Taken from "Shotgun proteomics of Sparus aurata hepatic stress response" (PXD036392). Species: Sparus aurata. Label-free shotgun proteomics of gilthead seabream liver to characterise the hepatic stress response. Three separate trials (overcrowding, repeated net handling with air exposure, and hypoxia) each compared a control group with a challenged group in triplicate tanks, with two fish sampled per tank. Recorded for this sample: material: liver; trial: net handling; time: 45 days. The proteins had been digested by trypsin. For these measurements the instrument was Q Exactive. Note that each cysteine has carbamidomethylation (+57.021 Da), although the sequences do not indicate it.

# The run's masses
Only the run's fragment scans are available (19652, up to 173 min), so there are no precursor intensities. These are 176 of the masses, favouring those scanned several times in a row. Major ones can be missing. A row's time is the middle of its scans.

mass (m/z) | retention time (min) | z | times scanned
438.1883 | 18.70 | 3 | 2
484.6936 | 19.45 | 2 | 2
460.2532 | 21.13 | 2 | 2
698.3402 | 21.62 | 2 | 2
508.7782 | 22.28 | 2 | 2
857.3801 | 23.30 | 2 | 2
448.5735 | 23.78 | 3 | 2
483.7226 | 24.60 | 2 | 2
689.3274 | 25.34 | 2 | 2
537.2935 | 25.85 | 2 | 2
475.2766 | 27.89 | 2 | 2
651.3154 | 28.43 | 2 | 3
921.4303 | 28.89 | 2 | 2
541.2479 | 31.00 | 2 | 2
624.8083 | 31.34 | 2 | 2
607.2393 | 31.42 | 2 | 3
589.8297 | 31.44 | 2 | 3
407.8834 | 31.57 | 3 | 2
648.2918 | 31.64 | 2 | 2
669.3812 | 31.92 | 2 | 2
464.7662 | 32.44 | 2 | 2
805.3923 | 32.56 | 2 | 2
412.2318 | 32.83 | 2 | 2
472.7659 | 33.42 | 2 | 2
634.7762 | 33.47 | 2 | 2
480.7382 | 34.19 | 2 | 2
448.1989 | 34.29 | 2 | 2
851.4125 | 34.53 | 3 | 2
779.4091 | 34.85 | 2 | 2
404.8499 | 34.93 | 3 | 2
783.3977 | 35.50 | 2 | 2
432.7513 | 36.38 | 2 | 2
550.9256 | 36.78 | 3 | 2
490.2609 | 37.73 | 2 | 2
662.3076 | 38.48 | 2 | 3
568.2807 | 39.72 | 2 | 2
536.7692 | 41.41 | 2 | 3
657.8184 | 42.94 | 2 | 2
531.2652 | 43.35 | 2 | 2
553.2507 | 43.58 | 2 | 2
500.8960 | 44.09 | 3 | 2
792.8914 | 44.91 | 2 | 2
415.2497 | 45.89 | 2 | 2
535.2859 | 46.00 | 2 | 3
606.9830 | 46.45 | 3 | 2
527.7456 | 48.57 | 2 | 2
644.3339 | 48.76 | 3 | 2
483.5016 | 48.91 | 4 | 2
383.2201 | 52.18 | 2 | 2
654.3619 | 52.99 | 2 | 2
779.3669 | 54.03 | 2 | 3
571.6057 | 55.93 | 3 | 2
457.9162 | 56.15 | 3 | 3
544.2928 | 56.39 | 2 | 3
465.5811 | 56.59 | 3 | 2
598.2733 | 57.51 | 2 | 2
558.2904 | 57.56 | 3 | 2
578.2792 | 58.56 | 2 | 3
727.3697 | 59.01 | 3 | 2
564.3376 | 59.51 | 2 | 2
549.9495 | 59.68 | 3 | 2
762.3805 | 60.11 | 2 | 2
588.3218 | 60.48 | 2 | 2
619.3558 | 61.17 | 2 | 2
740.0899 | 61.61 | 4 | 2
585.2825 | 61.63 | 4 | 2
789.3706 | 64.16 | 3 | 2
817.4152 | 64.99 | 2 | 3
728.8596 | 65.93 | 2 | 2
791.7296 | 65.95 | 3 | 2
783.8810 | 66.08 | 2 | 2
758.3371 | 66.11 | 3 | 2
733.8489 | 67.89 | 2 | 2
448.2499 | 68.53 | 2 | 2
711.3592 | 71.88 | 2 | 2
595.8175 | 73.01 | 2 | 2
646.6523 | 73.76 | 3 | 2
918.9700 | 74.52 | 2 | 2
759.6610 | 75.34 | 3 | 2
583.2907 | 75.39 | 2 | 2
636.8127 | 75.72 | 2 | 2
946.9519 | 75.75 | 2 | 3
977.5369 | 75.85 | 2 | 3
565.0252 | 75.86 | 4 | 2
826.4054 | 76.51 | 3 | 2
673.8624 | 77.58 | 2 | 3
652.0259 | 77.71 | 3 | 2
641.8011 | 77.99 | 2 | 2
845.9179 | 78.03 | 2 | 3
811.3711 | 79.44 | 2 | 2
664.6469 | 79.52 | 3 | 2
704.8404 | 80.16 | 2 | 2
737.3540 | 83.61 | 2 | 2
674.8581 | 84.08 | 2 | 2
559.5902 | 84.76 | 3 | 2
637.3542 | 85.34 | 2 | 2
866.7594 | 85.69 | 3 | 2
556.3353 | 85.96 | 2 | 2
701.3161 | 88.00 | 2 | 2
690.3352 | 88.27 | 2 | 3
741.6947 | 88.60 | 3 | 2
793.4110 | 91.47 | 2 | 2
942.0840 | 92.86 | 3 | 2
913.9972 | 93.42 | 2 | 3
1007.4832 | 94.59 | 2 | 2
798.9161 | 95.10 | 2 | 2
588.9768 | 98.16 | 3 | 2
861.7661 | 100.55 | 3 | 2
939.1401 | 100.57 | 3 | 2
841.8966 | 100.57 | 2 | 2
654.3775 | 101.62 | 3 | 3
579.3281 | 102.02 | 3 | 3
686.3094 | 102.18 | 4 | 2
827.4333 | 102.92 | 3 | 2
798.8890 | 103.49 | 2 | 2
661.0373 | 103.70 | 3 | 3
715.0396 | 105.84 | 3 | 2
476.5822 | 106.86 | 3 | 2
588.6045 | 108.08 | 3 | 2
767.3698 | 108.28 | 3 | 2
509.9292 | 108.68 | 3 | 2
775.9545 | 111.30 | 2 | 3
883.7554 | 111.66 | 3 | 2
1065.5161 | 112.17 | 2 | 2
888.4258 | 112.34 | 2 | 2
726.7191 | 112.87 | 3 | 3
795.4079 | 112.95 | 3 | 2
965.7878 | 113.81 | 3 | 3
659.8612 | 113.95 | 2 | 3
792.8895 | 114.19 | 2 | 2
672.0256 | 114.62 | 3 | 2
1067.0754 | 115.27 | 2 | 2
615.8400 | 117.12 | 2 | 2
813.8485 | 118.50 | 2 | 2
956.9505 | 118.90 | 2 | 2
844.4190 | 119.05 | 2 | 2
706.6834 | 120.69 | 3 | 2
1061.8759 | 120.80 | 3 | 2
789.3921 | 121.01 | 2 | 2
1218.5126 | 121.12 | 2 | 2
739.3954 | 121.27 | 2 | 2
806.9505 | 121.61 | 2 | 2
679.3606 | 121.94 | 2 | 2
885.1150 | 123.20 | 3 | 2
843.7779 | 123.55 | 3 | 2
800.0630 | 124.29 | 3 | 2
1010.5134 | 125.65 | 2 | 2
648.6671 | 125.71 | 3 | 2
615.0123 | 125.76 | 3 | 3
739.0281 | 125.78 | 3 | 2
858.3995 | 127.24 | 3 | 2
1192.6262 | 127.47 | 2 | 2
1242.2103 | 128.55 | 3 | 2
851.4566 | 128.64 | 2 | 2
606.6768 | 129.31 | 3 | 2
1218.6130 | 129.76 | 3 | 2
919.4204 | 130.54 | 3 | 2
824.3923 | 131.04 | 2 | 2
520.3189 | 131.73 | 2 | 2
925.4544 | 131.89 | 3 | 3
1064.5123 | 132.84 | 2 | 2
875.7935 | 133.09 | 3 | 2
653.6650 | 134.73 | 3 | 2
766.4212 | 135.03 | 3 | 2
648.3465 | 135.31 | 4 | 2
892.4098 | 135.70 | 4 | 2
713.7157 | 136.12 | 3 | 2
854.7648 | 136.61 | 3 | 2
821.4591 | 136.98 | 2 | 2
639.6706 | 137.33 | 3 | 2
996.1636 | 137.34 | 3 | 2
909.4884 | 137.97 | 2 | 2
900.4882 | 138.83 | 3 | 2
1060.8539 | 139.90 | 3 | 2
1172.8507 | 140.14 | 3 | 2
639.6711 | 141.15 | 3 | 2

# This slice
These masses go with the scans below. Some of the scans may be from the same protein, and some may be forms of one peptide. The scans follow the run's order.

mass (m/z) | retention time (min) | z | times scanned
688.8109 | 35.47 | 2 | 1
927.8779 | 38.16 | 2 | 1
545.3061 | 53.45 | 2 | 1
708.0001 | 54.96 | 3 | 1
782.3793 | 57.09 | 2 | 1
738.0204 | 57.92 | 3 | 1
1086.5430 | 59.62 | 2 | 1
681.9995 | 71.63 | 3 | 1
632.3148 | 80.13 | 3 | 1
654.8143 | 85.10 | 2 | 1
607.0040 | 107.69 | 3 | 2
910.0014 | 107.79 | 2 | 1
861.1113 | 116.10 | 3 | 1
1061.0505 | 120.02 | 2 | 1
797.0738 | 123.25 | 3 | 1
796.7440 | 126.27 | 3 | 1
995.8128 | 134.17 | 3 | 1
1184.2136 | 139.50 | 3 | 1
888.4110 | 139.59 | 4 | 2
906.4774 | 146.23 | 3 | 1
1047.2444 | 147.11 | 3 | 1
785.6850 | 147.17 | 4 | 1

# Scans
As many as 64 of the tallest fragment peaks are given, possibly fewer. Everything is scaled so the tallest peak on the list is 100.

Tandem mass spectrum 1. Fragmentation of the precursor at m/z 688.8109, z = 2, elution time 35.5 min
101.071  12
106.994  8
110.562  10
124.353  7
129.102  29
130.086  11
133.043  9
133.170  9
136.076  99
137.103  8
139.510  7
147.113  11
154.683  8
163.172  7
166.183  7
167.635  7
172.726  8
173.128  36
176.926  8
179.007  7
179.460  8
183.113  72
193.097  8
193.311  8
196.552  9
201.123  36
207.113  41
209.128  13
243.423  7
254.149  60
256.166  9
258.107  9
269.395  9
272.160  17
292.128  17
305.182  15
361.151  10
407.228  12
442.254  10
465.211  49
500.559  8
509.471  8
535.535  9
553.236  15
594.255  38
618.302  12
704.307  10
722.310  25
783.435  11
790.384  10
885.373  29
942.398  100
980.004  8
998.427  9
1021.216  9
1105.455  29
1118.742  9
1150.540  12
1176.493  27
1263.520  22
Peptide call: ISAYGYQECSAK
Confidence: 0.99
Alternative assignments: -
Source protein: a variant or close relative of Ras homolog gene family, member Ab (LOC115583035, A0A671YL65)
Ions assigned:
* 942.398 = y8
* 136.076 = Imm-Y
* 183.113 = b2-H2O
* 254.149 = b3-H2O
* 465.211 = y4
* 594.255 = y5
* 173.128 = a2
* 201.123 = b2
* 129.102 = y1-H2O
* 885.373 = y7
* 1105.455 = y9
* 1176.493 = y10
* 722.310 = y6
* 1263.520 = y11
* 292.128 = internal-YQ
* 272.160 = b3
* 553.236 = y9²⁺
* 305.182 = y3
* 101.071 = Imm-Q
* 147.113 = y1
* 130.086 = y1-NH3
* 704.307 = y6-H2O
* 133.043 = Imm-C(cam)
* 258.107 = internal-QE

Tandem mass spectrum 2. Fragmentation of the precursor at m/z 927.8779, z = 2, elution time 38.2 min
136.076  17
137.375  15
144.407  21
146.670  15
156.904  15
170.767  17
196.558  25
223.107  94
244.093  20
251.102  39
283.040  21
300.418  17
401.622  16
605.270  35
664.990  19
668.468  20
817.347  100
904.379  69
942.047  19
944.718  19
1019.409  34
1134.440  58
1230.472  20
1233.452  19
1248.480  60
Peptide call: SYENLNDDSPDCSGGPK
Confidence: 0.90
Alternative assignments: -
Source protein: Transmembrane 9 superfamily member (TM9SF2, A0A671X164)
Ions assigned:
* 817.347 = y8
* 223.107 = a2
* 904.379 = y9
* 1248.480 = y12
* 1134.440 = y11
* 251.102 = b2
* 605.270 = y6
* 1019.409 = y10
* 244.093 = internal-EN
* 1230.472 = y12-H2O
* 1233.452 = b11-NH3
* 136.076 = Imm-Y

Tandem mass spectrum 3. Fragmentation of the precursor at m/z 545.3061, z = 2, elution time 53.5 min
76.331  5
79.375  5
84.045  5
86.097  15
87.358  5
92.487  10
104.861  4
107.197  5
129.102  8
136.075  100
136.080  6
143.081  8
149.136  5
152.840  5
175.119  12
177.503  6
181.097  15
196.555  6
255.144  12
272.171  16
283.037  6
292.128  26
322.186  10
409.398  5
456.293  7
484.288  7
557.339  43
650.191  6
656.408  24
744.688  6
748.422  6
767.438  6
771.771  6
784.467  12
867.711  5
Peptide call: AAYQVTALPR
Confidence: 0.99
Alternative assignments: -
Source protein: 2-iminobutanoate/2-iminopropanoate deaminase (RIDA, A0A671VBT4)
Ions assigned:
* 136.075 = Imm-Y
* 557.339 = y5
* 292.128 = internal-YQ
* 656.408 = y6
* 272.171 = y2
* 86.097 = Imm-L/I
* 255.144 = y2-NH3
* 784.467 = y7
* 175.119 = y1
* 143.081 = b2
* 456.293 = y4
* 767.438 = y7-NH3
* 84.045 = Imm-Q-NH3

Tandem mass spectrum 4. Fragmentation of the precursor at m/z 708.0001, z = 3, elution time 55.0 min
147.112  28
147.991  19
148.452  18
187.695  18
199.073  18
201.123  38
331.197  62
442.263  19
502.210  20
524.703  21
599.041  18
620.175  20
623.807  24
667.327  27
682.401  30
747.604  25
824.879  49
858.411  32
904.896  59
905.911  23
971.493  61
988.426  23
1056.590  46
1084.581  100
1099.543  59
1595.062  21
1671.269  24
Peptide call: LSLCGEESFGTGSDHIREK
Confidence: 0.90
Alternative assignments: -
Source protein: Phosphoglucomutase 1 (efcab7, A0A671W698)
Ions assigned:
* 1099.543 = y10
* 904.896 = y16²⁺
* 824.879 = y15²⁺
* 201.123 = b2
* 682.401 = y5
* 147.112 = y1
* 667.327 = y12²⁺
* 623.807 = y11²⁺

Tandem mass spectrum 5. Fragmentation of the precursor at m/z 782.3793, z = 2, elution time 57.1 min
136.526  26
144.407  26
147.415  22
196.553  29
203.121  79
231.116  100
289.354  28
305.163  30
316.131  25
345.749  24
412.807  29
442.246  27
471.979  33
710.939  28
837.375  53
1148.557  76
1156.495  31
Peptide call: MVGQPTLTCDINSK
Confidence: 0.60
Alternative assignments: other [0.40]
Source protein: C4b-binding protein alpha chain-like (LOC115584381, A0A671WA08), if the peptide is right
Ions assigned:
* 231.116 = b2
* 203.121 = a2
* 1148.557 = y10
* 837.375 = y7

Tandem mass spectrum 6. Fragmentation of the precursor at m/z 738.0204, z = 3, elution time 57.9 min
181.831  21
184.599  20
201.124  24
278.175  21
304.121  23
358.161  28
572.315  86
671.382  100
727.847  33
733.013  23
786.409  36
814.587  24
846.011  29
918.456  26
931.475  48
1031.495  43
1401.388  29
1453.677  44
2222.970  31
Peptide call: KLEDICPSTHNMDVPNVSR
Confidence: 0.90
Alternative assignments: -
Source protein: Eukaryotic translation initiation factor 5A (eif5a2, A0A671YVD4)
Ions assigned:
* 671.382 = y6
* 572.315 = y5
* 1453.677 = y13
* 1031.495 = y9
* 786.409 = y7
* 358.161 = internal-LED

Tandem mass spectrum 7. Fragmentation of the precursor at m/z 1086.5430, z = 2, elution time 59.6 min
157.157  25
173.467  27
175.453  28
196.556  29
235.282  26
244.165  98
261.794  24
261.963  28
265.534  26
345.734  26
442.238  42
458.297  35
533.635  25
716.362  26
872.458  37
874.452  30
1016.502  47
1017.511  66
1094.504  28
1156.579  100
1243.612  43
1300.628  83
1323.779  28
Peptide call: KIVCEELGSPANSAVNCVPK
Confidence: 0.90
Alternative assignments: -
Source protein: Phosphoglucomutase 1 (efcab7, A0A671W698)
Ions assigned:
* 1156.579 = y11
* 244.165 = y2
* 1300.628 = y13
* 1016.502 = b9
* 1243.612 = y12
* 872.458 = b7
* 874.452 = y8
* 716.362 = y6

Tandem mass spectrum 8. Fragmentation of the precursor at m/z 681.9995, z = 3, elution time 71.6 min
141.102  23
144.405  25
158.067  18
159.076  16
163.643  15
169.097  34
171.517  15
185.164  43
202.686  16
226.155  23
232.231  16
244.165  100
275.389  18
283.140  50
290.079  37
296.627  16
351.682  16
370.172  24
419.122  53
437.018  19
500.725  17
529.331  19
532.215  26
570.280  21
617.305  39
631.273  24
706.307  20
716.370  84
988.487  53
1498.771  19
Peptide call: IVCEELGSPANSAVNCVPK
Confidence: 0.90
Alternative assignments: -
Source protein: Phosphoglucomutase 1 (efcab7, A0A671W698)
Ions assigned:
* 244.165 = y2
* 716.370 = y6
* 988.487 = y9
* 419.122 = internal-CEE
* 283.140 = internal-PAN
* 185.164 = a2
* 617.305 = y5
* 290.079 = internal-CE
* 169.097 = internal-PA
* 370.172 = internal-SPAN
* 631.273 = b5
* 226.155 = y2-H2O
* 141.102 = internal-PA-CO
* 570.280 = y11-NH3²⁺
* 159.076 = internal-SA

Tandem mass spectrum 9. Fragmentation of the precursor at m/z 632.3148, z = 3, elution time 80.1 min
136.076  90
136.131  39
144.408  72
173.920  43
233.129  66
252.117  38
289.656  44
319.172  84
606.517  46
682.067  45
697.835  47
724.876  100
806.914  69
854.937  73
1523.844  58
Peptide call: ADPYSVPARDYLIDGSR
Confidence: 0.60
Alternative assignments: other [0.40]
Source protein: Vinculin (VCL, A0A671YIS2), if the peptide is right
Ions assigned:
* 724.876 = y13²⁺
* 136.076 = Imm-Y
* 319.172 = y3
* 854.937 = y15²⁺

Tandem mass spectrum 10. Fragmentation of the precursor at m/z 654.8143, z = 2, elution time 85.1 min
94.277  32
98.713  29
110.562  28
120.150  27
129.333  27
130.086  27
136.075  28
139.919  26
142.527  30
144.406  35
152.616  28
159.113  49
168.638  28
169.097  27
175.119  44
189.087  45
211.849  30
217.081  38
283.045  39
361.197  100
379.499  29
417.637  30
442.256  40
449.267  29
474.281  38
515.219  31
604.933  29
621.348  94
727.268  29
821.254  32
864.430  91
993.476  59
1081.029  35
Peptide call: VSEENEFIWR
Confidence: 0.99
Alternative assignments: -
Source protein: Peroxisomal succinyl-coenzyme A thioesterase-like (LOC115586658, A0A671YKR2)
Ions assigned:
* 361.197 = y2
* 621.348 = y4
* 864.430 = y6
* 993.476 = y7
* 159.113 = a2
* 175.119 = y1
* 474.281 = y3
* 169.097 = b2-H2O

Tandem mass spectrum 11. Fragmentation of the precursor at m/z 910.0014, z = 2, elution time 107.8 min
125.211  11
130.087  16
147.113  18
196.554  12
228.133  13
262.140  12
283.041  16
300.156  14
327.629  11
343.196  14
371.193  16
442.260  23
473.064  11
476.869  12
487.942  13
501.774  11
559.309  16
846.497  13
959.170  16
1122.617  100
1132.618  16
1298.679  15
Peptide call: IADAVNIPLGHLEESLK
Confidence: 0.90
Alternative assignments: -
Source protein: Thiosulfate:glutathione sulfurtransferase-like (si:ch211-161h7.8, A0A671W8U0)
Ions assigned:
* 1122.617 = y10
* 147.113 = y1
* 130.087 = y1-NH3
* 371.193 = b4
* 300.156 = b3
* 343.196 = a4
* 228.133 = internal-NI

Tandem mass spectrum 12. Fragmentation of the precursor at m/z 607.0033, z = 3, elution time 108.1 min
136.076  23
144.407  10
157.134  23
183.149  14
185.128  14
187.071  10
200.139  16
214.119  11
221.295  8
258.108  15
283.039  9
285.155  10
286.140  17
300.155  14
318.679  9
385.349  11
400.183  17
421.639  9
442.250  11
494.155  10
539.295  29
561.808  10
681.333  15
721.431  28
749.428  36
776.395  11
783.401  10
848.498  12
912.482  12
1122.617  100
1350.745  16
Peptide call: IADAVNIPLGHLEESLK
Confidence: 0.90
Alternative assignments: -
Source protein: Thiosulfate:glutathione sulfurtransferase-like (si:ch211-161h7.8, A0A671W8U0)
Ions assigned:
* 1122.617 = y10
* 157.134 = a2
* 400.183 = internal-DAVN
* 286.140 = internal-DAV
* 258.108 = internal-ADA
* 300.155 = b3
* 185.128 = b2
* 912.482 = y8
* 561.808 = y10²⁺
* 285.155 = internal-AVN

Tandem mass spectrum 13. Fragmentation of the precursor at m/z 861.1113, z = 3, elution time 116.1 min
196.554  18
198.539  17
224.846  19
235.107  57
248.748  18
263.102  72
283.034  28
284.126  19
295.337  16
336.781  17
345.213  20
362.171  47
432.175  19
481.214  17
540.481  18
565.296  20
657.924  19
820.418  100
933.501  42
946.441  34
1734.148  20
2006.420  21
Peptide call: DFVYVSQDPKDQLLLGPTYGTPK
Confidence: 0.90
Alternative assignments: -
Source protein: Trifunctional enzyme subunit beta, mitochondrial (HADHB, A0A671VLM2)
Ions assigned:
* 820.418 = y8
* 263.102 = b2
* 235.107 = a2
* 362.171 = b3
* 933.501 = y9
* 345.213 = y3
* 565.296 = y5

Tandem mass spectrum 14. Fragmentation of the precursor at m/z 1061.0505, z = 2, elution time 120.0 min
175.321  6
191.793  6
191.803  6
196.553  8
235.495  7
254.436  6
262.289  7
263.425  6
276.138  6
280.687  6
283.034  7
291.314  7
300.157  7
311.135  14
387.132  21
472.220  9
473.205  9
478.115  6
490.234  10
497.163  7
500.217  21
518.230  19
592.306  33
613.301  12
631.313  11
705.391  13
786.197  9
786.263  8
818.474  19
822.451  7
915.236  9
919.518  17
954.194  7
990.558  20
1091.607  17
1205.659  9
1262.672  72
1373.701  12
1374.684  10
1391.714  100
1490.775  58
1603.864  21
Peptide call: EGSMLLVEGNTATLLGTTSAR
Confidence: 0.99
Alternative assignments: -
Source protein: dipeptidase E (si:dkey-69o16.5, A0A671V2F8)
Ions assigned:
* 1391.714 = y14
* 1262.672 = y13
* 1490.775 = y15
* 592.306 = y6
* 500.217 = b5-H2O
* 1603.864 = y16
* 387.132 = b4-H2O
* 990.558 = y10
* 518.230 = b5
* 818.474 = y8
* 919.518 = y9
* 1091.607 = y11
* 705.391 = y7
* 1373.701 = y14-H2O
* 613.301 = b6-H2O
* 631.313 = b6
* 1374.684 = y14-NH3
* 490.234 = a5
* 1205.659 = y12

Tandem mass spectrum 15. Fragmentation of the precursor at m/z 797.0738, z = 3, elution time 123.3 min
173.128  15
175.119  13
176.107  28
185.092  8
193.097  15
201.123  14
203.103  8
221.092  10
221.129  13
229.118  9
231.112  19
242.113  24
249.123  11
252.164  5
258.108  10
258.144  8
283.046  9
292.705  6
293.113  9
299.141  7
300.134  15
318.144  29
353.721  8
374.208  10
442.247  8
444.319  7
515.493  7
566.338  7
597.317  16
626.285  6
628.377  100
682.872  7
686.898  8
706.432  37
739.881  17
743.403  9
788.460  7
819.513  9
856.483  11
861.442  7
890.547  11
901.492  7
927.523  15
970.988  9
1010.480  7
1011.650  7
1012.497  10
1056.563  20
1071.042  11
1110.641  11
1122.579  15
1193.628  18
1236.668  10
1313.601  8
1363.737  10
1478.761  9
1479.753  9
Peptide call: FTSLGYELN[+0.9840]GIHEALDPVSAVR
Confidence: 0.98
Alternative assignments: -
Source protein: dipeptidase E (si:dkey-69o16.5, A0A671V2F8)
Ions assigned:
* 628.377 = y6
* 318.144 = b3-H2O
* 1056.563 = y10
* 231.112 = b2-H2O
* 1193.628 = y11
* 739.881 = y14²⁺
* 597.317 = y11²⁺
* 193.097 = internal-GY-CO
* 173.128 = internal-SL-CO
* 927.523 = y9
* 201.123 = internal-SL
* 221.129 = a2
* 175.119 = y1
* 856.483 = y8
* 1071.042 = y20²⁺
* 249.123 = b2
* 221.092 = internal-GY
* 1363.737 = y13
* 229.118 = internal-LN[+0.9840]
* 743.403 = y7
* 293.113 = internal-YE
* 1479.753 = y14 iso1
* 970.988 = y18²⁺
* 1478.761 = y14
* 258.144 = internal-SLG

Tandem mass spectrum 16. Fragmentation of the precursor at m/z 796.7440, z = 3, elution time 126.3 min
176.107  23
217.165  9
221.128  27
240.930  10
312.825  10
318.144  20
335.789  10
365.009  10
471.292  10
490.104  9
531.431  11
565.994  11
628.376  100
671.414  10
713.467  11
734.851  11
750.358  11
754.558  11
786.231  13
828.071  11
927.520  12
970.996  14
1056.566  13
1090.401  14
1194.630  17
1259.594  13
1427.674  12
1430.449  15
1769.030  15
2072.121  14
Compared with scan 15, this peptide measures about 0.99 Da lighter. Shared peaks include scan 15's y6, y9 and y10.
Peptide call: FTSLGYELNGIHEALDPVSAVR
Confidence: 0.60
Alternative assignments: other [0.40]
Source protein: dipeptidase E (si:dkey-69o16.5, A0A671V2F8), if the peptide is right
Ions assigned:
* 628.376 = y6
* 221.128 = a2
* 318.144 = b3-H2O
* 1056.566 = y10
* 927.520 = y9

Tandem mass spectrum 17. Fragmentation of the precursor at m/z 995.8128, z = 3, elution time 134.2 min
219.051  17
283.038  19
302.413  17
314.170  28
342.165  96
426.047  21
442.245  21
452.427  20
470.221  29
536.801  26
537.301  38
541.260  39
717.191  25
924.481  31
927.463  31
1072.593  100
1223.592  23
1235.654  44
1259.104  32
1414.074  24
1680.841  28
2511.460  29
Peptide call: [+42.0106]-ADLQAEFESVSSGASQTYPIQCSALRK
Confidence: 0.60
Alternative assignments: other [0.40]
Source protein: Eukaryotic translation initiation factor 5A (eif5a2, A0A671YVD4), if the peptide is right
Ions assigned:
* 1072.593 = y9
* 342.165 = b3
* 1235.654 = y10
* 541.260 = b5
* 927.463 = y17²⁺
* 470.221 = b4
* 314.170 = a3
* 536.801 = y9²⁺

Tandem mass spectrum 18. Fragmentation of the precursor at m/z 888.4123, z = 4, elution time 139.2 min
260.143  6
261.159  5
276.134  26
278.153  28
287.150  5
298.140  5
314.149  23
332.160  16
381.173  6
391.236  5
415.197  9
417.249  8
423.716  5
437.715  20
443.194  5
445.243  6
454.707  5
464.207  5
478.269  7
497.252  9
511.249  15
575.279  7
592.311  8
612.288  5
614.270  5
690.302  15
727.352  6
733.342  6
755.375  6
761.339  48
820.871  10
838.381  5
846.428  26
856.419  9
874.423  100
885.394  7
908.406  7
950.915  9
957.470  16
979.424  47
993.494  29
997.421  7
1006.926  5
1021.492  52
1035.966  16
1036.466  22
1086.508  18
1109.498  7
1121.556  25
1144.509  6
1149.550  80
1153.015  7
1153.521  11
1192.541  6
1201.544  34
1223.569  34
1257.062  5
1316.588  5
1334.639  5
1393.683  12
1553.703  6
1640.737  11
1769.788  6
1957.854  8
Peptide call: FRCPEALFQPSFLGMESCGIHETTYNSIMK
Confidence: 0.99
Alternative assignments: -
Source protein: Actin gamma 1 (actb2, A0A671WC55)
Ions assigned:
* 874.423 = b7
* 1149.550 = b9
* 1021.492 = b8
* 761.339 = b6
* 979.424 = y17²⁺
* 1201.544 = y21²⁺
* 1223.569 = y10
* 993.494 = a8
* 278.153 = y2
* 846.428 = a7
* 276.134 = internal-FQ
* 1121.556 = a9
* 314.149 = internal-PSF-H2O
* 1036.466 = y18²⁺ iso1
* 437.715 = b7²⁺
* 1086.508 = y9
* 332.160 = internal-PSF
* 957.470 = y8
* 1035.966 = y18²⁺
* 690.302 = b5
* 511.249 = b8²⁺
* 1393.683 = y12
* 1153.521 = y20²⁺ iso1
* 1640.737 = y14
* 820.871 = y14²⁺
* 950.915 = y16²⁺
* 856.419 = y7
* 592.311 = y5
* 1957.854 = y17
* 1109.498 = y19²⁺
* 885.394 = y15²⁺
* 1153.015 = y20²⁺
* 478.269 = y4
* 575.279 = b9²⁺
* 1769.788 = y15
* 755.375 = y6
* 1553.703 = y13
* 1144.509 = y20-NH3²⁺
* 445.243 = internal-PSFL
* 381.173 = b6²⁺
* 260.143 = y2-H2O
* 733.342 = a6
* 1192.541 = y21-H2O²⁺
* 298.140 = internal-PEA
* 464.207 = b3
* 261.159 = internal-LF
* 287.150 = b2-NH3
* 612.288 = y10²⁺
* 391.236 = y3
* 1257.062 = y22-NH3²⁺

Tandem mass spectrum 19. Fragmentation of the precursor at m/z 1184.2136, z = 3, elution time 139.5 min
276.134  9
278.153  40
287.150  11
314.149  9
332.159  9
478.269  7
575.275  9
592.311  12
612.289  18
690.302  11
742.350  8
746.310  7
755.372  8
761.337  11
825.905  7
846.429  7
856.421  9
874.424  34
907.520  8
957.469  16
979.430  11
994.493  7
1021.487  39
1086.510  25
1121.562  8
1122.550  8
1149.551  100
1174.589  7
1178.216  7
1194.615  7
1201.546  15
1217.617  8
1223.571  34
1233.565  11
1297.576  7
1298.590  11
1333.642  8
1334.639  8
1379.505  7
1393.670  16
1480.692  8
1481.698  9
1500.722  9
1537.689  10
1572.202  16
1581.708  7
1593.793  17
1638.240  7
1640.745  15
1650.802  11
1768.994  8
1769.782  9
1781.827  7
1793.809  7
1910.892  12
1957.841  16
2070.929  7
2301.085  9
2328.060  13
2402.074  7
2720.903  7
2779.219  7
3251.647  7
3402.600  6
Same neutral mass as scan 18, at another charge and at about the same time. The peaks in common include scan 18's y10, y10²⁺, y12, y14, y15, y17, y17²⁺ and y21²⁺.
Peptide call: FRCPEALFQPSFLGMESCGIHETTYNSIMK
Confidence: 0.99
Alternative assignments: -
Source protein: Actin gamma 1 (actb2, A0A671WC55)
Ions assigned:
* 1149.551 = b9
* 278.153 = y2
* 1021.487 = b8
* 874.424 = b7
* 1223.571 = y10
* 1086.510 = y9
* 612.289 = y10²⁺
* 1593.793 = b13
* 957.469 = y8
* 1572.202 = b27-NH3²⁺
* 1957.841 = y17
* 1393.670 = y12
* 1640.745 = y14
* 1201.546 = y21²⁺
* 2328.060 = b20
* 592.311 = y5
* 1910.892 = b16
* 761.337 = b6
* 690.302 = b5
* 1650.802 = b14
* 287.150 = b2-NH3
* 979.430 = y17²⁺
* 1481.698 = b12 iso1
* 314.149 = internal-PSF-H2O
* 1769.782 = y15
* 332.159 = internal-PSF
* 276.134 = internal-FQ
* 856.421 = y7
* 575.275 = b9²⁺
* 1334.639 = b11 iso1
* 1121.562 = a9
* 755.372 = y6
* 1480.692 = b12
* 1333.642 = b11
* 825.905 = b14²⁺
* 1297.576 = b22²⁺
* 2402.074 = y21
* 2779.219 = b24-NH3
* 1781.827 = b15
* 2070.929 = y18
* 1178.216 = precursor-H2O³⁺
* 846.429 = a7
* 478.269 = y4

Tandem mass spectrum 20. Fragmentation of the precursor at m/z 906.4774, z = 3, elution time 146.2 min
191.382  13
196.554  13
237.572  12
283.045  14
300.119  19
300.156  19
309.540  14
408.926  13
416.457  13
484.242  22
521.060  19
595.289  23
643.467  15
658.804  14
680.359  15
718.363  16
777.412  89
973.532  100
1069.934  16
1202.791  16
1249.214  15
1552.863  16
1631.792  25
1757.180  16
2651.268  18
Peptide call: VSEENEFIWRDLLLPVPSDLAFK
Confidence: 0.60
Alternative assignments: other [0.40]
Source protein: Peroxisomal succinyl-coenzyme A thioesterase-like (LOC115586658, A0A671YKR2), if the peptide is right
Ions assigned:
* 973.532 = y9
* 777.412 = y7
* 1631.792 = b13
* 484.242 = internal-PSDLA
* 300.156 = internal-DLA
* 300.119 = internal-PSD
* 680.359 = y6

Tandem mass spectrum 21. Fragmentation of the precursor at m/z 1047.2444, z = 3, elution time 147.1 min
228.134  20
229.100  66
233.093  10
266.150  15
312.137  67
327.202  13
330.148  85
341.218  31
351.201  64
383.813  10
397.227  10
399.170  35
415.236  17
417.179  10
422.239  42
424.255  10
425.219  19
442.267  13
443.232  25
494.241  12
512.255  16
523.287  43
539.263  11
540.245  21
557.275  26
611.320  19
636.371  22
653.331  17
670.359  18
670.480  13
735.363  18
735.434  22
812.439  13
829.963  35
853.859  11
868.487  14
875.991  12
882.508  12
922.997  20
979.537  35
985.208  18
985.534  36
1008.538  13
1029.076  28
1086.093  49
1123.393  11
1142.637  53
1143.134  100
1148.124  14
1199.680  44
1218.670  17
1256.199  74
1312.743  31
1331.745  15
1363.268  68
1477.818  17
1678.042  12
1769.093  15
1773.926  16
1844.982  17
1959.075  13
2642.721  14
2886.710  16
Peptide call: VSPMTINLINVLADNGRLPLTGDVITAFGK
Confidence: 0.99
Alternative assignments: -
Source protein: ATP synthase peripheral stalk subunit OSCP, mitochondrial (ATP5O, A0A0F6MX75)
Ions assigned:
* 1143.134 = y22²⁺ iso1
* 330.148 = internal-PMT
* 1256.199 = y24²⁺
* 1363.268 = y26²⁺
* 312.137 = internal-PMT-H2O
* 229.100 = internal-PM
* 351.201 = y3
* 1142.637 = y22²⁺
* 1086.093 = y21²⁺
* 523.287 = y5
* 422.239 = y4
* 985.534 = y28³⁺ iso1
* 829.963 = y16²⁺
* 979.537 = y19²⁺
* 1312.743 = y25²⁺
* 341.218 = internal-INL
* 1029.076 = y20²⁺
* 557.275 = internal-PMTIN
* 443.232 = internal-PMTI
* 636.371 = y6
* 735.434 = y7
* 922.997 = y18²⁺
* 228.134 = internal-IN
* 611.320 = b6-H2O
* 985.208 = y28³⁺
* 670.359 = internal-PMTINL
* 1844.982 = y18
* 1218.670 = y12
* 1773.926 = y17
* 266.150 = b3-H2O
* 1331.745 = y13
* 1008.538 = y10
* 327.202 = internal-INV
* 442.267 = internal-TINL
* 233.093 = internal-MT
* 417.179 = internal-SPMT

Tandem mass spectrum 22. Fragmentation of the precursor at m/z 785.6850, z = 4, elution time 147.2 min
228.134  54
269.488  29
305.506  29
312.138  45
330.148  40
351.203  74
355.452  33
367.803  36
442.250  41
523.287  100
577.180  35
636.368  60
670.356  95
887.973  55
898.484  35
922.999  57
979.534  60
The same neutral mass as scan 21, in a different charge state and at about the same time. Recurring here: that scan's y3, y5, y6, y18²⁺ and y19²⁺.
Peptide call: VSPMTINLINVLADNGRLPLTGDVITAFGK
Confidence: 0.60
Alternative assignments: other [0.40]
Source protein: ATP synthase peripheral stalk subunit OSCP, mitochondrial (ATP5O, A0A0F6MX75), if the peptide is right
Ions assigned:
* 523.287 = y5
* 670.356 = internal-PMTINL
* 351.203 = y3
* 636.368 = y6
* 979.534 = y19²⁺
* 922.999 = y18²⁺
* 312.138 = internal-PMT-H2O
* 330.148 = internal-PMT

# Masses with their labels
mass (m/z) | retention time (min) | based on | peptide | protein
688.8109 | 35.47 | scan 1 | ISAYGYQECSAK | a variant or close relative of Ras homolog gene family, member Ab (A0A671YL65)
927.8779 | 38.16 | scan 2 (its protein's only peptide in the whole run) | SYENLNDDSPDCSGGPK | TM9SF2 (rests on one peptide)
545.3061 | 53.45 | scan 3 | AAYQVTALPR | RIDA
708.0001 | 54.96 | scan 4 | LSLCGEESFGTGSDHIREK | efcab7
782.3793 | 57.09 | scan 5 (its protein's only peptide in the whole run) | MVGQPTLTCDINSK (uncertain) | C4b-binding protein alpha chain-like (A0A671WA08), if the peptide is right (rests on one peptide)
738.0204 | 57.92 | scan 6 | KLEDICPSTHNMDVPNVSR | eif5a2
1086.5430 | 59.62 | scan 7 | KIVCEELGSPANSAVNCVPK | efcab7
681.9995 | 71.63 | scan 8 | IVCEELGSPANSAVNCVPK | efcab7
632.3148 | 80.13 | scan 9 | ADPYSVPARDYLIDGSR (uncertain) | VCL, if the peptide is right
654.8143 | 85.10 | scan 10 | VSEENEFIWR | Peroxisomal succinyl-coenzyme A thioesterase-like (A0A671YKR2)
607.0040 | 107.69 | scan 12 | IADAVNIPLGHLEESLK | si:ch211-161h7.8
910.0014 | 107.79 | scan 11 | IADAVNIPLGHLEESLK | si:ch211-161h7.8
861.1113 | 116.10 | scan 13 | DFVYVSQDPKDQLLLGPTYGTPK | HADHB
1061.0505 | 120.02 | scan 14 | EGSMLLVEGNTATLLGTTSAR | si:dkey-69o16.5
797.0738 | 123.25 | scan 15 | FTSLGYELN[+0.9840]GIHEALDPVSAVR | si:dkey-69o16.5
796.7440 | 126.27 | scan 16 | FTSLGYELNGIHEALDPVSAVR (uncertain) | si:dkey-69o16.5, if the peptide is right
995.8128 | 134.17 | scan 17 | [+42.0106]-ADLQAEFESVSSGASQTYPIQCSALRK (uncertain) | eif5a2, if the peptide is right
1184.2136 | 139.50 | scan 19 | FRCPEALFQPSFLGMESCGIHETTYNSIMK | actb2
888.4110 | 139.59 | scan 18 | FRCPEALFQPSFLGMESCGIHETTYNSIMK | actb2
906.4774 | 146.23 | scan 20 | VSEENEFIWRDLLLPVPSDLAFK (uncertain) | Peroxisomal succinyl-coenzyme A thioesterase-like (A0A671YKR2), if the peptide is right
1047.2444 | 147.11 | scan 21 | VSPMTINLINVLADNGRLPLTGDVITAFGK | ATP5O
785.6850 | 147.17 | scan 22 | VSPMTINLINVLADNGRLPLTGDVITAFGK (uncertain) | ATP5O, if the peptide is right

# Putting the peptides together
- Scans 4, 7 and 8: 3 peptides of Phosphoglucomutase 1 (efcab7, A0A671W698). These scans cover residues 294-313 and 430-448 of its 621 residues.
- Scans 14 and 15: 2 peptides of dipeptidase E (si:dkey-69o16.5, A0A671V2F8). These scans cover residues 58-79 and 195-215 of its 238 residues. Scan 16 may belong here too.